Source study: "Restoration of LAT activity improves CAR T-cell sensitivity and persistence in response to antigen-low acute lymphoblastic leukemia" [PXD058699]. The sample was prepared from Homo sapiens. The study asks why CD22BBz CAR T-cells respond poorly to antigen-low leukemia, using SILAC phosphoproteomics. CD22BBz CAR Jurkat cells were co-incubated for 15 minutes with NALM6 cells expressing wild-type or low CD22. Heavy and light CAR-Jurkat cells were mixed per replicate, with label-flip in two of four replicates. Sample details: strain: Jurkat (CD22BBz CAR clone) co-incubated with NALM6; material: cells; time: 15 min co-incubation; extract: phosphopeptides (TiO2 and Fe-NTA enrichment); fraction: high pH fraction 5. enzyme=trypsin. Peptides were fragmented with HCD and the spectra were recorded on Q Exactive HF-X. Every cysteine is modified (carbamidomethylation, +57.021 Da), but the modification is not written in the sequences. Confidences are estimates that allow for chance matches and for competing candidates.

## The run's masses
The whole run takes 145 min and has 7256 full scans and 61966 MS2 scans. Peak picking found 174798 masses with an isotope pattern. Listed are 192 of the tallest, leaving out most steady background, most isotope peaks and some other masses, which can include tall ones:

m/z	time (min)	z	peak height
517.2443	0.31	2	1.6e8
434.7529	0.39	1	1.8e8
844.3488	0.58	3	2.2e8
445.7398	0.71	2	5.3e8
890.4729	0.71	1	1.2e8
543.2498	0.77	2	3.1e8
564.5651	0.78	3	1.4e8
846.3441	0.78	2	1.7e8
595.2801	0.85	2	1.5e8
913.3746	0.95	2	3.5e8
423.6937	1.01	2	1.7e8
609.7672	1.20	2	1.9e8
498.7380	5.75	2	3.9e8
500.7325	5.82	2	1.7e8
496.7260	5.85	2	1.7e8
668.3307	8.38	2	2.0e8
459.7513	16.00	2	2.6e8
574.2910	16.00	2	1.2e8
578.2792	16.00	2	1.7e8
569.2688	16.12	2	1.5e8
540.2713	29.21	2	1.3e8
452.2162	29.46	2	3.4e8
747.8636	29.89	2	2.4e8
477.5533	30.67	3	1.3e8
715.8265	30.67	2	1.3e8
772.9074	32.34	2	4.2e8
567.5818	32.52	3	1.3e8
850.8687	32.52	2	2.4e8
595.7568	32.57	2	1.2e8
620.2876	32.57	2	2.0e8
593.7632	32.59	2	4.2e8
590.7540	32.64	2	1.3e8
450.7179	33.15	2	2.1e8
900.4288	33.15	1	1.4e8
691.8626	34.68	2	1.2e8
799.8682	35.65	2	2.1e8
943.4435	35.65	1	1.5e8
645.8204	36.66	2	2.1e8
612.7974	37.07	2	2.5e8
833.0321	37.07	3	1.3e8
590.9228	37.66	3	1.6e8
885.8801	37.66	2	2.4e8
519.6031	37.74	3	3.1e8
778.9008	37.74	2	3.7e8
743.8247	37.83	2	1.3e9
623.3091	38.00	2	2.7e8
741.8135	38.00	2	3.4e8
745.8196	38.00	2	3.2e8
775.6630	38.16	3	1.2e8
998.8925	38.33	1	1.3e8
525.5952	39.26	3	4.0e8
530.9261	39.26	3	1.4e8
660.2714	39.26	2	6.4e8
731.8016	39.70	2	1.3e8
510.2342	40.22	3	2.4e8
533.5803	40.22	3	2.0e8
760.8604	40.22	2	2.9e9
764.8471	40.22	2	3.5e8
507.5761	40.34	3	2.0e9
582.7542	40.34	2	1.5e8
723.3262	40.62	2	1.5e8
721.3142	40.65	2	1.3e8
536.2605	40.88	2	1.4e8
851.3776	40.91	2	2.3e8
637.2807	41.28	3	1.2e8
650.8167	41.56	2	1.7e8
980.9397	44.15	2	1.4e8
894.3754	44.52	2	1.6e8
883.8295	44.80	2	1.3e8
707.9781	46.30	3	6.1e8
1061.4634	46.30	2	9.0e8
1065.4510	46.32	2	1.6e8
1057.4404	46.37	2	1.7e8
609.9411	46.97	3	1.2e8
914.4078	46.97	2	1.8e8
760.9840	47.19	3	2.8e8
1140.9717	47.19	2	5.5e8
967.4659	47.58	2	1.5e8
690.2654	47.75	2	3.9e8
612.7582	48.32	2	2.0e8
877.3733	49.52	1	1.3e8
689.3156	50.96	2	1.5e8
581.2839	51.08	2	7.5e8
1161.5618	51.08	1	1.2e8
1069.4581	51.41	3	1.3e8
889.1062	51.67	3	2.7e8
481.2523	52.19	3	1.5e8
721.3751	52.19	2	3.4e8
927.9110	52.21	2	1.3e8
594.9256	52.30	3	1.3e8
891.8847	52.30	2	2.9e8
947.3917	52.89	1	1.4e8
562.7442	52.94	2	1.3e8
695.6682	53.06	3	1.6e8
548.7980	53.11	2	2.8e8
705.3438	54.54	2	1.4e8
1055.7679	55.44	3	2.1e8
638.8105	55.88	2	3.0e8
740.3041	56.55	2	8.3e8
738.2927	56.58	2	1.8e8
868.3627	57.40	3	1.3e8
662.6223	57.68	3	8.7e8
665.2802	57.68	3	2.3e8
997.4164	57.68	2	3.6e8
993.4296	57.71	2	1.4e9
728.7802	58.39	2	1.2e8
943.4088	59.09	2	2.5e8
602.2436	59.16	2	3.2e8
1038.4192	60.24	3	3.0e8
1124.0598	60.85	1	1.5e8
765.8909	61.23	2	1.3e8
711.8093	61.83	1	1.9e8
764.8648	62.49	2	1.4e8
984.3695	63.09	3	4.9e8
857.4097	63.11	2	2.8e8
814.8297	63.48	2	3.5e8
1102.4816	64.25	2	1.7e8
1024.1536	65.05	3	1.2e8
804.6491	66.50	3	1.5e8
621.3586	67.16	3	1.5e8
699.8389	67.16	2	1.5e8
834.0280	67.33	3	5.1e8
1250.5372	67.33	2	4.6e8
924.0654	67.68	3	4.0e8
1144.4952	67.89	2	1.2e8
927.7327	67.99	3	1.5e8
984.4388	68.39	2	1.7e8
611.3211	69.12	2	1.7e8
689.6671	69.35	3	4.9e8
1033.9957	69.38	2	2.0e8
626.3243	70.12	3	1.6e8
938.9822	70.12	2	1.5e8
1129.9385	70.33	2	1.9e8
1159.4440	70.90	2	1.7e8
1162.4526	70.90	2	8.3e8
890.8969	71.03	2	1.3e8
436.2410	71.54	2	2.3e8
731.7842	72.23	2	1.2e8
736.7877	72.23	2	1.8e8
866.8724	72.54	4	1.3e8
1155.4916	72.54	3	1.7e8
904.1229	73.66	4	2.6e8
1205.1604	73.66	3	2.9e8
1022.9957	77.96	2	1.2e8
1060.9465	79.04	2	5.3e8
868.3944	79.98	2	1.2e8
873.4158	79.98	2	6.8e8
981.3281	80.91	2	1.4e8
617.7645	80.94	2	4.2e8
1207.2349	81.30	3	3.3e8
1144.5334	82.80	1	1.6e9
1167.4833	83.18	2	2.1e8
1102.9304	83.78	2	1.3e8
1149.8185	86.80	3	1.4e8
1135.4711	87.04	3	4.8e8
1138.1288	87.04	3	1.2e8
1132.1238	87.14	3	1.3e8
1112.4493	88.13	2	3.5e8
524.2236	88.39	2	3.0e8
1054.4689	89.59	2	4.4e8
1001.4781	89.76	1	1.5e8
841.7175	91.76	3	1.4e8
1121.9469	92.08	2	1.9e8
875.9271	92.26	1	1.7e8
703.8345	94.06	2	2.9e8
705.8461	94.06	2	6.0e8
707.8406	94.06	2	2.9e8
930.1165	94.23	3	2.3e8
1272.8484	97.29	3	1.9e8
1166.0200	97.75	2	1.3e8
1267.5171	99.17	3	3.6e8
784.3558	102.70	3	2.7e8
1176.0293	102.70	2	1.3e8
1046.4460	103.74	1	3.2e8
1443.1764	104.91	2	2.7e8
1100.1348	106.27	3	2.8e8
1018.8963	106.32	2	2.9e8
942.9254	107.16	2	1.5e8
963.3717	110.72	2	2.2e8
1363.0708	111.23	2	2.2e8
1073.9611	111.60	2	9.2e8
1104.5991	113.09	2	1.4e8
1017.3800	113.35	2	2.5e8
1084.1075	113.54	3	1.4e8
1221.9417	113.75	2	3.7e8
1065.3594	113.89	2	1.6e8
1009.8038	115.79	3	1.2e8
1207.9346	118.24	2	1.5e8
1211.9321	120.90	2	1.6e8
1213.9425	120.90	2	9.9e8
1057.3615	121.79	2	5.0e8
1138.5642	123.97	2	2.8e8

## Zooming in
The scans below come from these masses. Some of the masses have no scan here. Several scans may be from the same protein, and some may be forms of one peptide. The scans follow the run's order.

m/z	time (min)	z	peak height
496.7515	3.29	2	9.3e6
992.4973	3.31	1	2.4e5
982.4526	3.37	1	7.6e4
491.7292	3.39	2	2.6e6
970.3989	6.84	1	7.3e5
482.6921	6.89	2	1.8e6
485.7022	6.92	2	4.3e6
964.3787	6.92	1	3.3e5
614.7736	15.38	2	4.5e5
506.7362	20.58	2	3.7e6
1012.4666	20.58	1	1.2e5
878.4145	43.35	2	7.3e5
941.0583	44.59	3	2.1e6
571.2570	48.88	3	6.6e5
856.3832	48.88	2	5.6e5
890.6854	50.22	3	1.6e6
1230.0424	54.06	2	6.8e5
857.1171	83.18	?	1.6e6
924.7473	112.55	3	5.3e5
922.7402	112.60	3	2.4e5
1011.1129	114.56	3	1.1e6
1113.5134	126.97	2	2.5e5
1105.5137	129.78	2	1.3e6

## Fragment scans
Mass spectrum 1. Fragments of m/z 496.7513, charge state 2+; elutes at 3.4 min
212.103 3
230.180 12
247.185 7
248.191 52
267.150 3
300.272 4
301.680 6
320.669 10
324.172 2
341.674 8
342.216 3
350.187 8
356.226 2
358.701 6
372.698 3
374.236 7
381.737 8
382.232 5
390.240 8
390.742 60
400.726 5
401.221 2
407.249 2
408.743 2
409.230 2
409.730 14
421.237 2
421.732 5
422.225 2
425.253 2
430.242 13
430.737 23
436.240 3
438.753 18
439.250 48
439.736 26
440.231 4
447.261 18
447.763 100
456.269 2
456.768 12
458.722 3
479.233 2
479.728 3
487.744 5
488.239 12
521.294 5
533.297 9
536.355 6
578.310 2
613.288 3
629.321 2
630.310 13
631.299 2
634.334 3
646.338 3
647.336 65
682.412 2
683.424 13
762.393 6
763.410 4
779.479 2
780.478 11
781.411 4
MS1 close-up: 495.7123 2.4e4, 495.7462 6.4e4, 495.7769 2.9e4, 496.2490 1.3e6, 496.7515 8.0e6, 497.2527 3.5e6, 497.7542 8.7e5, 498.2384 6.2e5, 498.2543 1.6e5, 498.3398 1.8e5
Candidate peptides:
1. NPFR(+6)GS(ph)PK(+4), 99%
Source protein: Zinc finger protein 638 (ZNF638, Q14966)
Assignments: 248.191 y2, 634.334 y5, 781.411 y6, 439.736 y7^2, 212.103 b2, 521.294 b4, 578.310 b5, 230.180 y2-H2O, 374.236 y4-H3PO4, 536.355 y5-H3PO4, 683.424 y6-H3PO4, 342.216 y6-H3PO4^2, 780.478 y7-H3PO4, 390.742 y7-H3PO4^2, 647.336 b6-H3PO4, 324.172 b6-H3PO4^2, 372.698 b7-H3PO4^2, 447.763 parent-H3PO4^2, 487.744 parent-H2O^2, 488.239 parent-NH3^2, 407.249 internal PFR(+6)

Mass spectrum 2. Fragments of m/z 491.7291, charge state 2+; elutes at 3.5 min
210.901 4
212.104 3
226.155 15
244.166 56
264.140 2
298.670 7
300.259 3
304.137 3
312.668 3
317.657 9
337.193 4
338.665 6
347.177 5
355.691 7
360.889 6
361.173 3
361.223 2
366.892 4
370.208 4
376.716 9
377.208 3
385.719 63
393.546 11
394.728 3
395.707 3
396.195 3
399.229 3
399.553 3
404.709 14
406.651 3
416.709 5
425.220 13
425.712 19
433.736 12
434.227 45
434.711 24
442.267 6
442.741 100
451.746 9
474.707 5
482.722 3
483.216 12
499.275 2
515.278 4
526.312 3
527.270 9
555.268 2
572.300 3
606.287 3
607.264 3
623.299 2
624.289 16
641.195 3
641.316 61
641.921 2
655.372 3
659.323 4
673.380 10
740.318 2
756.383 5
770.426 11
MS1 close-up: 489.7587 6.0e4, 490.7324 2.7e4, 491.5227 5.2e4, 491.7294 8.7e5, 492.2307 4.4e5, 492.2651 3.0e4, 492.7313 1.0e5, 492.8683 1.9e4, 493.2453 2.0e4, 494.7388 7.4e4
Compared with scan 1, this peptide measures about 10.04 Da lighter. The peaks in common include scan 1's b2. Moved by the same mass, divided by the ion's charge: scan 1's y5 to 624.289, y7^2 to 434.711.
Candidate peptides:
1. NPFRGS(ph)PK, 99%
Source protein: Zinc finger protein 638 (ZNF638, Q14966)
Assignments: 244.166 y2, 624.289 y5, 434.711 y7^2, 212.104 b2, 515.278 b4, 572.300 b5, 226.155 y2-H2O, 370.208 y4-H3PO4, 526.312 y5-H3PO4, 606.287 y5-H2O, 607.264 y5-NH3, 304.137 y5-NH3^2, 673.380 y6-H3PO4, 337.193 y6-H3PO4^2, 770.426 y7-H3PO4, 385.719 y7-H3PO4^2, 425.712 y7-H2O^2, 555.268 b5-NH3, 641.316 b6-H3PO4, 442.741 parent-H3PO4^2, 482.722 parent-H2O^2, 483.216 parent-NH3^2

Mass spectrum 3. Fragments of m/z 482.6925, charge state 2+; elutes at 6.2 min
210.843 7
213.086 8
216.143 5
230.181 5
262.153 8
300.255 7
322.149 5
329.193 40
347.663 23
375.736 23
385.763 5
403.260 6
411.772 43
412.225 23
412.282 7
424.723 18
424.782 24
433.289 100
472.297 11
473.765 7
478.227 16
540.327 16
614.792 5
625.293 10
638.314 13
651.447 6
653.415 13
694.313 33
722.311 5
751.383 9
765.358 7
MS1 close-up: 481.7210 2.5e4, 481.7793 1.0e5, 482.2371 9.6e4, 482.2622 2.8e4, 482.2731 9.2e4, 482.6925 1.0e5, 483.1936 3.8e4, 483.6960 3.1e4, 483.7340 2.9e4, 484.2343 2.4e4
Candidate peptides:
1. TAS(ph)FSESR, 98%
Source protein: ATP-citrate synthase (ACLY, P53396)
Assignments: 262.153 y2, 478.227 y4, 625.293 y5, 694.313 y6-H3PO4, 347.663 y6-H3PO4^2, 765.358 y7-H3PO4

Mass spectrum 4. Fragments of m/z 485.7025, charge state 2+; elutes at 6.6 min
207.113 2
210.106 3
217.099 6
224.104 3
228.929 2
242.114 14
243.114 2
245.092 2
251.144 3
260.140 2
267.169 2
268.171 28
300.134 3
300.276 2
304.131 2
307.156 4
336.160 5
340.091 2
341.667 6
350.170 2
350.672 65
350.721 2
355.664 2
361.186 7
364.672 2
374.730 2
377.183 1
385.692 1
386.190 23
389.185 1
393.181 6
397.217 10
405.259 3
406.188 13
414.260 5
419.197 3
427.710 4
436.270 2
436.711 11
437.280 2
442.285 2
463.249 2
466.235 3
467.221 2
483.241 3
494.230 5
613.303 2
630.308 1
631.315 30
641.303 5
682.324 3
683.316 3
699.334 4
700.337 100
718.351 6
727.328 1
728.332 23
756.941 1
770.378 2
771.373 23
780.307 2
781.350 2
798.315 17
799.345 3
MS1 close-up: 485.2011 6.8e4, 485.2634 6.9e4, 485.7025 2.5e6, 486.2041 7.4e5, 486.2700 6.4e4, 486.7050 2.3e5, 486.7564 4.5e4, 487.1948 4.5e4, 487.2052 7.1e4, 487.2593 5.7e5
Candidate peptides:
1. TAS(ph)FSESR(+6), 99%
Source protein: ATP-citrate synthase (ACLY, P53396)
Assignments: 268.171 y2, 397.217 y3, 631.315 y5, 798.315 y6, 340.091 b3, 251.144 y2-NH3, 466.235 y4-H2O, 467.221 y4-NH3, 613.303 y5-H2O, 307.156 y5-H2O^2, 700.337 y6-H3PO4, 780.307 y6-H2O, 350.672 y6-H3PO4^2, 771.373 y7-H3PO4, 386.190 y7-H3PO4^2, 242.114 b3-H3PO4, 389.185 b4-H3PO4, 436.711 parent-H3PO4^2

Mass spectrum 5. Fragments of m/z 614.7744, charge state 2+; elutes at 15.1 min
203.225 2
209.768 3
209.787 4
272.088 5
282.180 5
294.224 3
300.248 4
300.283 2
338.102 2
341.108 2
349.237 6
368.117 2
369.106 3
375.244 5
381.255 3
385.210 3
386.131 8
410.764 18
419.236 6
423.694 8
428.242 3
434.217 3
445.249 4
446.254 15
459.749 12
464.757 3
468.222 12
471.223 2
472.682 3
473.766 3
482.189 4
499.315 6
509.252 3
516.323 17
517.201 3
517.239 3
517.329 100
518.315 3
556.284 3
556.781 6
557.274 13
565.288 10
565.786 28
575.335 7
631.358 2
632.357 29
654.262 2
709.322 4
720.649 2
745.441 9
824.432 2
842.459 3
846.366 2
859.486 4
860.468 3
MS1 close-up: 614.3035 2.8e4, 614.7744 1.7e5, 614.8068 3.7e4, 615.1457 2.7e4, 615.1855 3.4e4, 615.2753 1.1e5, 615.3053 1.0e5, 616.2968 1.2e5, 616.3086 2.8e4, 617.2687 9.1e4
Candidate peptides:
1. S(ph)DSNLGGHSIR(+6), 70%
2. SDS(ph)NLGGHSIR(+6), 25%
The peaks do not settle the modification site.
Source protein: Zinc finger protein 638 (ZNF638, Q14966)
Assignments, taking the likeliest candidate: 294.224 y2, 381.255 y3, 518.315 y4, 575.335 y5, 632.357 y6, 745.441 y7, 859.486 y8, 473.766 y9^2, 842.459 y8-NH3, 464.757 y9-H2O^2, 272.088 b3-H3PO4, 386.131 b4-H3PO4, 565.786 parent-H3PO4^2

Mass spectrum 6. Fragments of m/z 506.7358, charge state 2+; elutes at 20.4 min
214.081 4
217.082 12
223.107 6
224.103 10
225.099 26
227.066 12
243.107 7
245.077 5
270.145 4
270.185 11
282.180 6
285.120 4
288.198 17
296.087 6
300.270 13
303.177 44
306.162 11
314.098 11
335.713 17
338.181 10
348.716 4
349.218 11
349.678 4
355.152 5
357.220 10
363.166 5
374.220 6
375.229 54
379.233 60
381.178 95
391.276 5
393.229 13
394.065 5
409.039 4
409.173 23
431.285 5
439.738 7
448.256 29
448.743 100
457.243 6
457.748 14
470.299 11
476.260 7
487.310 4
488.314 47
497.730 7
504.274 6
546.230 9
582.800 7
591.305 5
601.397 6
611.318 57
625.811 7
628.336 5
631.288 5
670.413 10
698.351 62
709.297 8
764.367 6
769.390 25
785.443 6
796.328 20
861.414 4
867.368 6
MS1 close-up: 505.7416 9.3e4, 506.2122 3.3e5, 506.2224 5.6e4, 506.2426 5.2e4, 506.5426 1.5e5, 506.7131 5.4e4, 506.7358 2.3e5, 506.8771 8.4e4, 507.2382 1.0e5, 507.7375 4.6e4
Candidate peptides:
1. EDS(ph)LLSHK(+4), 99%
Source protein: Band 4.1-like protein 5 (EPB41L5, Q9HCM4)
Assignments: 288.198 y2, 375.229 y3, 488.314 y4, 601.397 y5, 245.077 b2, 270.185 y2-H2O, 357.220 y3-H2O, 470.299 y4-H2O, 670.413 y6-H3PO4, 335.713 y6-H3PO4^2, 785.443 y7-H3PO4, 393.229 y7-H3PO4^2, 227.066 b2-H2O, 314.098 b3-H3PO4, 394.065 b3-H2O, 217.082 a2, 457.748 parent-H3PO4^2, 497.730 parent-H2O^2, 338.181 internal LSH

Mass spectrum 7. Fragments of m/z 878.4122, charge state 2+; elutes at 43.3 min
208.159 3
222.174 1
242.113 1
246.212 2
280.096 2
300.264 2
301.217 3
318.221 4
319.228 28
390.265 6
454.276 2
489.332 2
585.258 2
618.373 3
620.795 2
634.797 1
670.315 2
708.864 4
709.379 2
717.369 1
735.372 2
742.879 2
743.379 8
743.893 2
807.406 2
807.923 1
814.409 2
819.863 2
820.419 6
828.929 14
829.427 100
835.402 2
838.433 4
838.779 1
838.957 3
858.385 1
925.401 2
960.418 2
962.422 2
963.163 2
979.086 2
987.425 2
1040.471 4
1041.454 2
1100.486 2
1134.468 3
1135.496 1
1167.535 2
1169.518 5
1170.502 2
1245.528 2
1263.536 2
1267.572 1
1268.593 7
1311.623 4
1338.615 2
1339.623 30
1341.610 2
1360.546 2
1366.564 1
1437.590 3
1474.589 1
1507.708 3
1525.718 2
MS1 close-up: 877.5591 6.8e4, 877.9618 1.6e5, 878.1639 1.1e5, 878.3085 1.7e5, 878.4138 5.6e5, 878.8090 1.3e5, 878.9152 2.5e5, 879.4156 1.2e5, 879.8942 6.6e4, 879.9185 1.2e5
Candidate peptides:
1. TAS(ph)FSESR(+6)ADEVAPAK(+4), 85%
2. TASFSES(ph)R(+6)ADEVAPAK(+4), 5%
The peaks do not settle the modification site.
Source protein: ATP-citrate synthase (ACLY, P53396)
Assignments, taking the likeliest candidate: 222.174 y2, 319.228 y3, 390.265 y4, 489.332 y5, 618.373 y6, 708.864 y13^2, 1366.564 b12, 1437.590 b13, 301.217 y3-H2O, 743.379 y14-H3PO4^2, 242.113 b3-H3PO4, 1040.471 b10-H3PO4, 1169.518 b11-H3PO4, 585.258 b11-H3PO4^2, 1268.593 b12-H3PO4, 634.797 b12-H3PO4^2, 1339.623 b13-H3PO4, 670.315 b13-H3PO4^2, 1507.708 b15-H3PO4, 829.427 parent-H3PO4^2

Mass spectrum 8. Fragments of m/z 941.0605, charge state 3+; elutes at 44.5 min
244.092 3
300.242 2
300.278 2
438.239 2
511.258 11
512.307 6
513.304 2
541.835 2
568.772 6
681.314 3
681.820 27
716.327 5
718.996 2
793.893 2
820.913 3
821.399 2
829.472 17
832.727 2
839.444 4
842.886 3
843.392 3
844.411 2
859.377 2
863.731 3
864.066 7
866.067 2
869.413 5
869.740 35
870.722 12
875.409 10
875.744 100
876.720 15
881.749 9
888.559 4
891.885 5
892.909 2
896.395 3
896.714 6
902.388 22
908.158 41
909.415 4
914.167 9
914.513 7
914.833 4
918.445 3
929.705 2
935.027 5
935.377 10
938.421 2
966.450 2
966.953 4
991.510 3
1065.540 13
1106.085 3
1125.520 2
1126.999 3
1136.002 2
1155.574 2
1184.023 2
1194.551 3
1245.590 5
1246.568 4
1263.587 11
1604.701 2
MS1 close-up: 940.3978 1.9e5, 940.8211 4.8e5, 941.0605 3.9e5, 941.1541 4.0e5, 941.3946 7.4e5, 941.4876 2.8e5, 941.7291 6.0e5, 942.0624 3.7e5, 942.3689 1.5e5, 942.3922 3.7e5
Candidate peptides:
1. ENLNSYQR(+6)NS(ph)S(ph)PEDR(+6)YEEQER(+6), 60%
2. ENLNS(ph)YQR(+6)NSS(ph)PEDR(+6)YEEQER(+6), 35%
The peaks do not settle the modification site.
Source protein: Pre-mRNA-splicing factor CWC22 homolog (CWC22, Q9HCG8)
Assignments, taking the likeliest candidate: 438.239 y3, 859.377 y6, 511.258 y7^2, 568.772 y8^2, 681.820 y10^2, 244.092 b2, 1125.520 b9, 716.327 y11-H3PO4^2, 1126.999 y17-H3PO4^2, 1184.023 y18-H3PO4^2, 1194.551 b10-H3PO4, 935.377 parent-NH3^3

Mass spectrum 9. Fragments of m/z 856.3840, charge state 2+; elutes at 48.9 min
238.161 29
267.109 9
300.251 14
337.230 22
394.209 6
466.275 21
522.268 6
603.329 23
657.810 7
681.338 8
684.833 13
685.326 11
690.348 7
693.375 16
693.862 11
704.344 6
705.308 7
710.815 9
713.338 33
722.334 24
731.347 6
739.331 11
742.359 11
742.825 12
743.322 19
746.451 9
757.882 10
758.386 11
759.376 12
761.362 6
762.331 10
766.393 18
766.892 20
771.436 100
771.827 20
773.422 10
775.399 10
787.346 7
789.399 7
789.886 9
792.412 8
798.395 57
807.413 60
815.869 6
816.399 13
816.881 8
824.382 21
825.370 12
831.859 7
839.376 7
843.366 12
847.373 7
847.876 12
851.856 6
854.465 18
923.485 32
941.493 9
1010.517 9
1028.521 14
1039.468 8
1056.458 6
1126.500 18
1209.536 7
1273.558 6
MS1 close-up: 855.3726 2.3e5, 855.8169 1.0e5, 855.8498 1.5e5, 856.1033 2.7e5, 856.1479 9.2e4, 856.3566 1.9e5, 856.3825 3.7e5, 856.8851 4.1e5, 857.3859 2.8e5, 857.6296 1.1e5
Candidate peptides:
1. GLGPNM(ox)SST(ph)PAHEVGR(+6), 95%
Source protein: Peregrin (BRPF1, P55201)
Assignments: 238.161 y2, 337.230 y3, 466.275 y4, 603.329 y5, 1039.468 y9, 1126.500 y10, 742.825 y13^2, 854.465 y8-H3PO4, 941.493 y9-H3PO4, 1028.521 y10-H3PO4, 1209.536 y11-CH4SO, 710.815 y13-CH4SO^2, 722.334 y14-H3PO4^2, 762.331 y14-H2O^2, 522.268 b6-CH4SO, 843.366 b9-H3PO4, 824.382 parent-CH4SO^2, 847.373 parent-H2O^2, 847.876 parent-NH3^2, 743.322 y13^2 M+1

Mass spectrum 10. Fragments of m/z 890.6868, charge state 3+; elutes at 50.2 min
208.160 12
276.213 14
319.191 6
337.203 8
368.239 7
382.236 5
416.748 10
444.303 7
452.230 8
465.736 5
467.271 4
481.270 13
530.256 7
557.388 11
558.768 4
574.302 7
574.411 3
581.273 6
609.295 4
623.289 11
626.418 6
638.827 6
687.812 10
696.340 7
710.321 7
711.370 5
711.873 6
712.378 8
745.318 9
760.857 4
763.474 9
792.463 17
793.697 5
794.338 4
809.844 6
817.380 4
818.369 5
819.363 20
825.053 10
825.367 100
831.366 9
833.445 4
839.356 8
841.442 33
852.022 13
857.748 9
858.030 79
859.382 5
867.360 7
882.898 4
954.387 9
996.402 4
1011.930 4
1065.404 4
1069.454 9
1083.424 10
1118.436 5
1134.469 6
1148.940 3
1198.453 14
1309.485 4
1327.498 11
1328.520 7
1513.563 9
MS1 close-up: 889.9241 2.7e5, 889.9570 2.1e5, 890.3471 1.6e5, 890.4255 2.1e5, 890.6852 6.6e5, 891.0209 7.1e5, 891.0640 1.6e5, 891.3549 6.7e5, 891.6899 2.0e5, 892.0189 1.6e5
Candidate peptides:
1. R(+6)LPALS(ph)HS(ph)EGEEDEDEEEDEGK(+4), 99%
Source protein: Peregrin (BRPF1, P55201)
Assignments: 208.160 y2, 337.203 y3, 452.230 y4, 581.273 y5, 710.321 y6, 839.356 y7, 954.387 y8, 1083.424 y9, 1198.453 y10, 1327.498 y11, 1513.563 y13, 276.213 b2, 444.303 b4, 557.388 b5, 319.191 y3-H2O, 1309.485 y11-H2O, 1148.940 y20-H3PO4^2, 763.474 b7-H3PO4, 382.236 b7-H3PO4^2, 465.736 b8-H3PO4^2, 530.256 b9-H3PO4^2, 558.768 b10-H3PO4^2, 623.289 b11-H3PO4^2, 687.812 b12-H3PO4^2, 809.844 b14-H3PO4^2, 867.360 b15-H3PO4^2, 996.402 b17-H3PO4^2, 1118.436 b19-H3PO4^2, 858.030 parent-H3PO4^3

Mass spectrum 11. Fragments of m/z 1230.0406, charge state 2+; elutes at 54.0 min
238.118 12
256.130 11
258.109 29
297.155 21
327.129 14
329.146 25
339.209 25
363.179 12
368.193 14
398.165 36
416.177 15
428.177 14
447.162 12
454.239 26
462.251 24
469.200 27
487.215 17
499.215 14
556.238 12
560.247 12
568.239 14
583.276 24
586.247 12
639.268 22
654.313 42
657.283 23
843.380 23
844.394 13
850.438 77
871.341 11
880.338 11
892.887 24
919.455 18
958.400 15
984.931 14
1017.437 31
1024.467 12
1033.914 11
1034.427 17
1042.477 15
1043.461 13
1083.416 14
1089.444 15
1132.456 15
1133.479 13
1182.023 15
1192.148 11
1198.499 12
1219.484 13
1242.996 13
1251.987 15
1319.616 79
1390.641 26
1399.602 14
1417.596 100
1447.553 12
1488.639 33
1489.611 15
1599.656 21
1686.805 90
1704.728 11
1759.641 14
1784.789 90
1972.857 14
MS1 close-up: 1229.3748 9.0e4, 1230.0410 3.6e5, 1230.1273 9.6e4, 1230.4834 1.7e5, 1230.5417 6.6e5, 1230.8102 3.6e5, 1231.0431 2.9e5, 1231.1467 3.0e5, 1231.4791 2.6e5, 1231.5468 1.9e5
Candidate peptides:
1. DAAASASTPAQAPTSDS(ph)PVAEDASR(+6), 99%
Source protein: FAD-linked sulfhydryl oxidase ALR (GFER, P55789)
Assignments: 339.209 y3, 454.239 y4, 583.276 y5, 654.313 y6, 850.438 y8, 1017.437 y9, 1132.456 y10, 1219.484 y11, 1417.596 y13, 1488.639 y14, 1784.789 y17, 892.887 y17^2, 1972.857 y19, 258.109 b3, 329.146 b4, 416.177 b5, 487.215 b6, 843.380 b10, 1042.477 b12, 919.455 y9-H3PO4, 1319.616 y13-H3PO4, 1399.602 y13-H2O, 1390.641 y14-H3PO4, 1599.656 y15-NH3, 1686.805 y17-H3PO4, 398.165 b5-H2O, 469.200 b6-H2O, 556.238 b7-H2O, 657.283 b8-H2O, 1024.467 b12-H2O, 297.155 internal PAQ, 368.193 internal PAQA

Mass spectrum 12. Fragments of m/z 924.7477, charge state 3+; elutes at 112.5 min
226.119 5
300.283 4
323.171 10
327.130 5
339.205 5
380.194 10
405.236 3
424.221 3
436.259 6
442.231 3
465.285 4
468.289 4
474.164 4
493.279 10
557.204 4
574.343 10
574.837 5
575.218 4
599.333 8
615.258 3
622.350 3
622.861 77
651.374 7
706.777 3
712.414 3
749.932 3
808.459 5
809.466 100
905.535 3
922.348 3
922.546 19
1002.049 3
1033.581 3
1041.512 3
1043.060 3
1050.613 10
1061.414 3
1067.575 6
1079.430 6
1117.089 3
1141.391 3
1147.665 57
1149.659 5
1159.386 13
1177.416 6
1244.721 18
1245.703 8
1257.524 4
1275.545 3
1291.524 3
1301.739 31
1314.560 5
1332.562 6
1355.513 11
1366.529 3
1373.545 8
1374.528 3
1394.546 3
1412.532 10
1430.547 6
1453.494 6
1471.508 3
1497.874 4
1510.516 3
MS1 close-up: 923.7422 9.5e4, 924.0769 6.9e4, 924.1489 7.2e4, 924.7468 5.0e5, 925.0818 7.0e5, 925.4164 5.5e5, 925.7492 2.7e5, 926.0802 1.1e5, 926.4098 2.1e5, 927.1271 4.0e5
Candidate peptides:
1. ESQM(ox)T(ph)PSHGGS(ph)PVGPPQLPIMSSLR(+6), 40%
2. ESQM(ox)TPS(ph)HGGS(ph)PVGPPQLPIMSSLR(+6), 35%
3. ES(ph)QM(ox)TPSHGGS(ph)PVGPPQLPIMSSLR(+6), 5%
4. ESQM(ox)T(ph)PS(ph)HGGSPVGPPQLPIMSSLR(+6), 5%
The peaks do not settle the modification site.
Source protein: Peregrin (BRPF1, P55201)
Assignments, taking the likeliest candidate: 468.289 y4, 599.333 y5, 712.414 y6, 809.466 y7, 405.236 y7^2, 922.546 y8, 1050.613 y9, 1147.665 y10, 574.343 y10^2, 1244.721 y11, 622.861 y11^2, 1301.739 y12, 651.374 y12^2, 1497.874 y14, 1471.508 b13, 905.535 y8-NH3, 1033.581 y9-NH3, 1041.512 y20-H2O^2, 327.130 b3-H2O, 474.164 b4-H2O, 575.218 b5-H3PO4, 1177.416 b11-H3PO4, 1373.545 b13-H3PO4, 1453.494 b13-H2O, 1430.547 b14-H3PO4, 1510.516 b14-H2O, 226.119 internal PQ, 323.171 internal PPQ, 339.205 internal PQL, 380.194 internal GPPQ, 436.259 internal PPQL

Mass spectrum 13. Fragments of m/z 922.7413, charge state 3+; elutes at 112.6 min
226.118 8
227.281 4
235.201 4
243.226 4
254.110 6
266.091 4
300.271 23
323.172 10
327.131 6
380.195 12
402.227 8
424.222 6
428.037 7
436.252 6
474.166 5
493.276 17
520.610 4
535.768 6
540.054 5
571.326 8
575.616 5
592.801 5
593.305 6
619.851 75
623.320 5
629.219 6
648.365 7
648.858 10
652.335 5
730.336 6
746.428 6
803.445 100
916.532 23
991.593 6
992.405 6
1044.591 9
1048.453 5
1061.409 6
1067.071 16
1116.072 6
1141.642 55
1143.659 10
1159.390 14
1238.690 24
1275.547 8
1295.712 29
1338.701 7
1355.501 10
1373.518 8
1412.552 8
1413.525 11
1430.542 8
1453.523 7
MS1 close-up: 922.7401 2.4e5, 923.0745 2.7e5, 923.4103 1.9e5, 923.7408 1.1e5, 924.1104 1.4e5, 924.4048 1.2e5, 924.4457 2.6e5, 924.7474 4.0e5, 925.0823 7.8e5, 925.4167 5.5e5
Candidate peptides:
1. ESQM(ox)T(ph)PSHGGS(ph)PVGPPQLPIMSSLR, 40%
2. ESQM(ox)TPS(ph)HGGS(ph)PVGPPQLPIMSSLR, 20%
3. ESQM(ox)T(ph)PS(ph)HGGSPVGPPQLPIMSSLR, 10%
4. ES(ph)QM(ox)TPSHGGS(ph)PVGPPQLPIMSSLR, 10%
5. something unlisted, 20%
The peaks do not settle the modification site.
Source protein: Peregrin (BRPF1, P55201), if the peptide is right
Assignments, taking the likeliest candidate: 593.305 y5, 803.445 y7, 402.227 y7^2, 916.532 y8, 1044.591 y9, 1141.642 y10, 571.326 y10^2, 1238.690 y11, 619.851 y11^2, 1295.712 y12, 648.365 y12^2, 746.428 y14^2, 327.131 b3-H2O, 474.166 b4-H2O, 1373.518 b13-H3PO4, 1430.542 b14-H3PO4, 226.118 internal PQ, 323.172 internal PPQ, 380.195 internal GPPQ

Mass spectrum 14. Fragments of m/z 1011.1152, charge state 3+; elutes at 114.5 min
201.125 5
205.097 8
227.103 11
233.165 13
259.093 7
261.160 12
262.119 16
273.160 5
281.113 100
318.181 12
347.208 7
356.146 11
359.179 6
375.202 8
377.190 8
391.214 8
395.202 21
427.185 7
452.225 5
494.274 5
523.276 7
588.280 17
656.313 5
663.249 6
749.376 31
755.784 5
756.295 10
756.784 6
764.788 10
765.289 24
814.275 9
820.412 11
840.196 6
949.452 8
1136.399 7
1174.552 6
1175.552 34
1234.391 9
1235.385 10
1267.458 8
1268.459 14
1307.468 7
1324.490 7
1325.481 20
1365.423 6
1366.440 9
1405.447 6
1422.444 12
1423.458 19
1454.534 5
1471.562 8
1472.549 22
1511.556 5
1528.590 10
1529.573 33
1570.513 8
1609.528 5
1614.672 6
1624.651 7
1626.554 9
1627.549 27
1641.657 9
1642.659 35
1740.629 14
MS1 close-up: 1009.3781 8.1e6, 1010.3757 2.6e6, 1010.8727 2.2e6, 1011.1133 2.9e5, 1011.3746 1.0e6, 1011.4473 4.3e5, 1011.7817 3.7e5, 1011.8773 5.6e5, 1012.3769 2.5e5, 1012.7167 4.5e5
Candidate peptides:
1. ISIFDNLDVVS(ph)EDEEAPEEAPENGSNK(+4), 50%
2. IS(ph)IFDNLDVVSEDEEAPEEAPENGSNK(+4), 10%
3. something unlisted, 40%
The peaks do not settle the modification site.
Source protein: Peregrin (BRPF1, P55201), if the peptide is right
Assignments, taking the likeliest candidate: 523.276 y5, 749.376 y7, 820.412 y8, 949.452 y9, 1175.552 y11, 588.280 y11^2, 201.125 b2

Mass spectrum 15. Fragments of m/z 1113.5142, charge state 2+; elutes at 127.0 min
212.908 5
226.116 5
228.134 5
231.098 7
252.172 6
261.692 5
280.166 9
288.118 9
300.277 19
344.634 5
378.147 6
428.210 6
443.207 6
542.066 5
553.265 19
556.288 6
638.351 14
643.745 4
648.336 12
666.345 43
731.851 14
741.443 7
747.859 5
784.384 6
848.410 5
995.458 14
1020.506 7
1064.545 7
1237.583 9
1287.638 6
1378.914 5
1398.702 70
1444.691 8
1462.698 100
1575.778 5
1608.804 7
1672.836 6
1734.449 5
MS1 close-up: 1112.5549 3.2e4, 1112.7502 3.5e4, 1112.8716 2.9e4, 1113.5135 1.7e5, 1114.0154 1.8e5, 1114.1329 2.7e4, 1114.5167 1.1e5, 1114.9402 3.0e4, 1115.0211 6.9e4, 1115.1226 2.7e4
Candidate peptides:
1. TEGVS(ph)PIPQEIFEYLM(ox)DR(+6), 99%
Source protein: Peregrin (BRPF1, P55201)
Assignments: 556.288 y4, 995.458 y7, 1237.583 y9, 1462.698 y11, 731.851 y11^2, 1575.778 y12, 1672.836 y13, 231.098 b2, 288.118 b3, 1398.702 y11-CH4SO, 1444.691 y11-H2O, 553.265 b6-H3PO4, 666.345 b7-H3PO4, 1020.506 b10-H3PO4, 226.116 internal PQ

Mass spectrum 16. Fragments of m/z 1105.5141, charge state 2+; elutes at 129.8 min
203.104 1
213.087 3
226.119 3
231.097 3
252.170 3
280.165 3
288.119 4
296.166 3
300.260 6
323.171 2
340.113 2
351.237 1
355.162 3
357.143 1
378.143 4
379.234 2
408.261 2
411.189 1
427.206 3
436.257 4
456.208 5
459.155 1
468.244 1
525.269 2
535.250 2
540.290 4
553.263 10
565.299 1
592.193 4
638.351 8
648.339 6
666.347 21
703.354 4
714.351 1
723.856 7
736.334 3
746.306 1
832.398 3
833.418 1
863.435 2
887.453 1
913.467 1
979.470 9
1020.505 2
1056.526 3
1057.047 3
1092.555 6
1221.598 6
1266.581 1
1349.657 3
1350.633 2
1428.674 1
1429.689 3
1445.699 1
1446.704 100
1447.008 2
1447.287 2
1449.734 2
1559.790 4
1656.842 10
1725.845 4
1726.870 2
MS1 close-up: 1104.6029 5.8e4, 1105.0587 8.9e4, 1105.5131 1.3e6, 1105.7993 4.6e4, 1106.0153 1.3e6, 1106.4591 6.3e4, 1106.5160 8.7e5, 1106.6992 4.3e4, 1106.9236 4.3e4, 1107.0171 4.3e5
Compared with scan 15, the neutral mass is about 16.00 Da lighter. The peaks in common include that scan's b2 and b3. Shifted by that mass, divided by the ion's charge: that scan's y4 to 540.290, y7 to 979.470, y9 to 1221.598, y11 to 1446.704, y11^2 to 723.856.
Candidate peptides:
1. TEGVS(ph)PIPQEIFEYLMDR(+6), 99%
Source protein: Peregrin (BRPF1, P55201)
Assignments: 296.166 y2, 427.206 y3, 540.290 y4, 703.354 y5, 832.398 y6, 979.470 y7, 1092.555 y8, 1221.598 y9, 1349.657 y10, 1446.704 y11, 723.856 y11^2, 1559.790 y12, 1656.842 y13, 231.097 b2, 288.119 b3, 1429.689 y11-NH3, 863.435 y14-H3PO4^2, 213.087 b2-H2O, 456.208 b5-H3PO4, 553.263 b6-H3PO4, 666.347 b7-H3PO4, 746.306 b7-H2O, 1020.505 b10-H3PO4, 203.104 a2, 1056.526 parent-H3PO4^2, 226.119 internal PQ, 355.162 internal PQE, 378.143 internal S(ph)PI, 436.257 internal PIPQ, 468.244 internal IPQE, 565.299 internal PIPQE

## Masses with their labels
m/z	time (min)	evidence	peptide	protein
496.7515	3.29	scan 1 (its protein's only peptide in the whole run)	NPFR(+6)GS(ph)PK(+4)	ZNF638 (rests on one peptide)
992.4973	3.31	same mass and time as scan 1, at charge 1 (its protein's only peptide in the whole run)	NPFR(+6)GS(ph)PK(+4)	ZNF638 (rests on one peptide)
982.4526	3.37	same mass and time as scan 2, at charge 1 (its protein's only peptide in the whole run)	NPFRGS(ph)PK	ZNF638 (rests on one peptide)
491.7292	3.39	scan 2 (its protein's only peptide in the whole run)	NPFRGS(ph)PK	ZNF638 (rests on one peptide)
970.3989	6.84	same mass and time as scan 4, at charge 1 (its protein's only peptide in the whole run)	TAS(ph)FSESR(+6)	ACLY (rests on one peptide)
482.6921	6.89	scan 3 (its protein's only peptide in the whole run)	TAS(ph)FSESR	ACLY (rests on one peptide)
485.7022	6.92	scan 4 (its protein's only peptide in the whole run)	TAS(ph)FSESR(+6)	ACLY (rests on one peptide)
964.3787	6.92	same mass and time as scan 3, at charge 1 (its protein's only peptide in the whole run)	TAS(ph)FSESR	ACLY (rests on one peptide)
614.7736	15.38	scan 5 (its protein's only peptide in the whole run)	S(ph)DSNLGGHSIR(+6) (site uncertain)	ZNF638 (rests on one peptide)
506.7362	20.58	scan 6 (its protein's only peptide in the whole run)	EDS(ph)LLSHK(+4)	EPB41L5 (rests on one peptide)
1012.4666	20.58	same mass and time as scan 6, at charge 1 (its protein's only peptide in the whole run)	EDS(ph)LLSHK(+4)	EPB41L5 (rests on one peptide)
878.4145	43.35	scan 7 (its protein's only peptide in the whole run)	TAS(ph)FSESR(+6)ADEVAPAK(+4) (site uncertain)	ACLY (rests on one peptide)
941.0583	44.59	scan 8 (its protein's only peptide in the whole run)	ENLNSYQR(+6)NS(ph)S(ph)PEDR(+6)YEEQER(+6) (site uncertain)	CWC22 (rests on one peptide)
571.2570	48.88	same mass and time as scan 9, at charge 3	GLGPNM(ox)SST(ph)PAHEVGR(+6)	BRPF1
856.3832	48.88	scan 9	GLGPNM(ox)SST(ph)PAHEVGR(+6)	BRPF1
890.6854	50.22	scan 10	R(+6)LPALS(ph)HS(ph)EGEEDEDEEEDEGK(+4)	BRPF1
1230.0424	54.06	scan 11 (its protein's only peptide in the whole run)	DAAASASTPAQAPTSDS(ph)PVAEDASR(+6)	GFER (rests on one peptide)
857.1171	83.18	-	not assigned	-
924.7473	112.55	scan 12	ESQM(ox)T(ph)PSHGGS(ph)PVGPPQLPIMSSLR(+6) (site uncertain)	BRPF1
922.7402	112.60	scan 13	ESQM(ox)T(ph)PSHGGS(ph)PVGPPQLPIMSSLR (only a guess)	BRPF1, if the peptide is right
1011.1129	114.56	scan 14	ISIFDNLDVVS(ph)EDEEAPEEAPENGSNK(+4) (only a guess)	BRPF1, if the peptide is right
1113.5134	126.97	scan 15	TEGVS(ph)PIPQEIFEYLM(ox)DR(+6)	BRPF1
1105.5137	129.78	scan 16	TEGVS(ph)PIPQEIFEYLMDR(+6)	BRPF1

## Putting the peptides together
- Scans 1, 2 and 5: 2 peptides of Zinc finger protein 638 (ZNF638, Q14966). These scans cover residues 547-554 and 628-638 of its 1978 residues.
- Scans 3, 4 and 7: 2 peptides of ATP-citrate synthase (ACLY, P53396). These scans cover residues 453-468 of its 1101 residues.
- Scans 9, 10, 12, 15 and 16: 4 peptides of Peregrin (BRPF1, P55201). These scans cover residues 234-251, 455-476, 873-888 and 916-940 of its 1214 residues. Scans 13 and 14 may belong here too.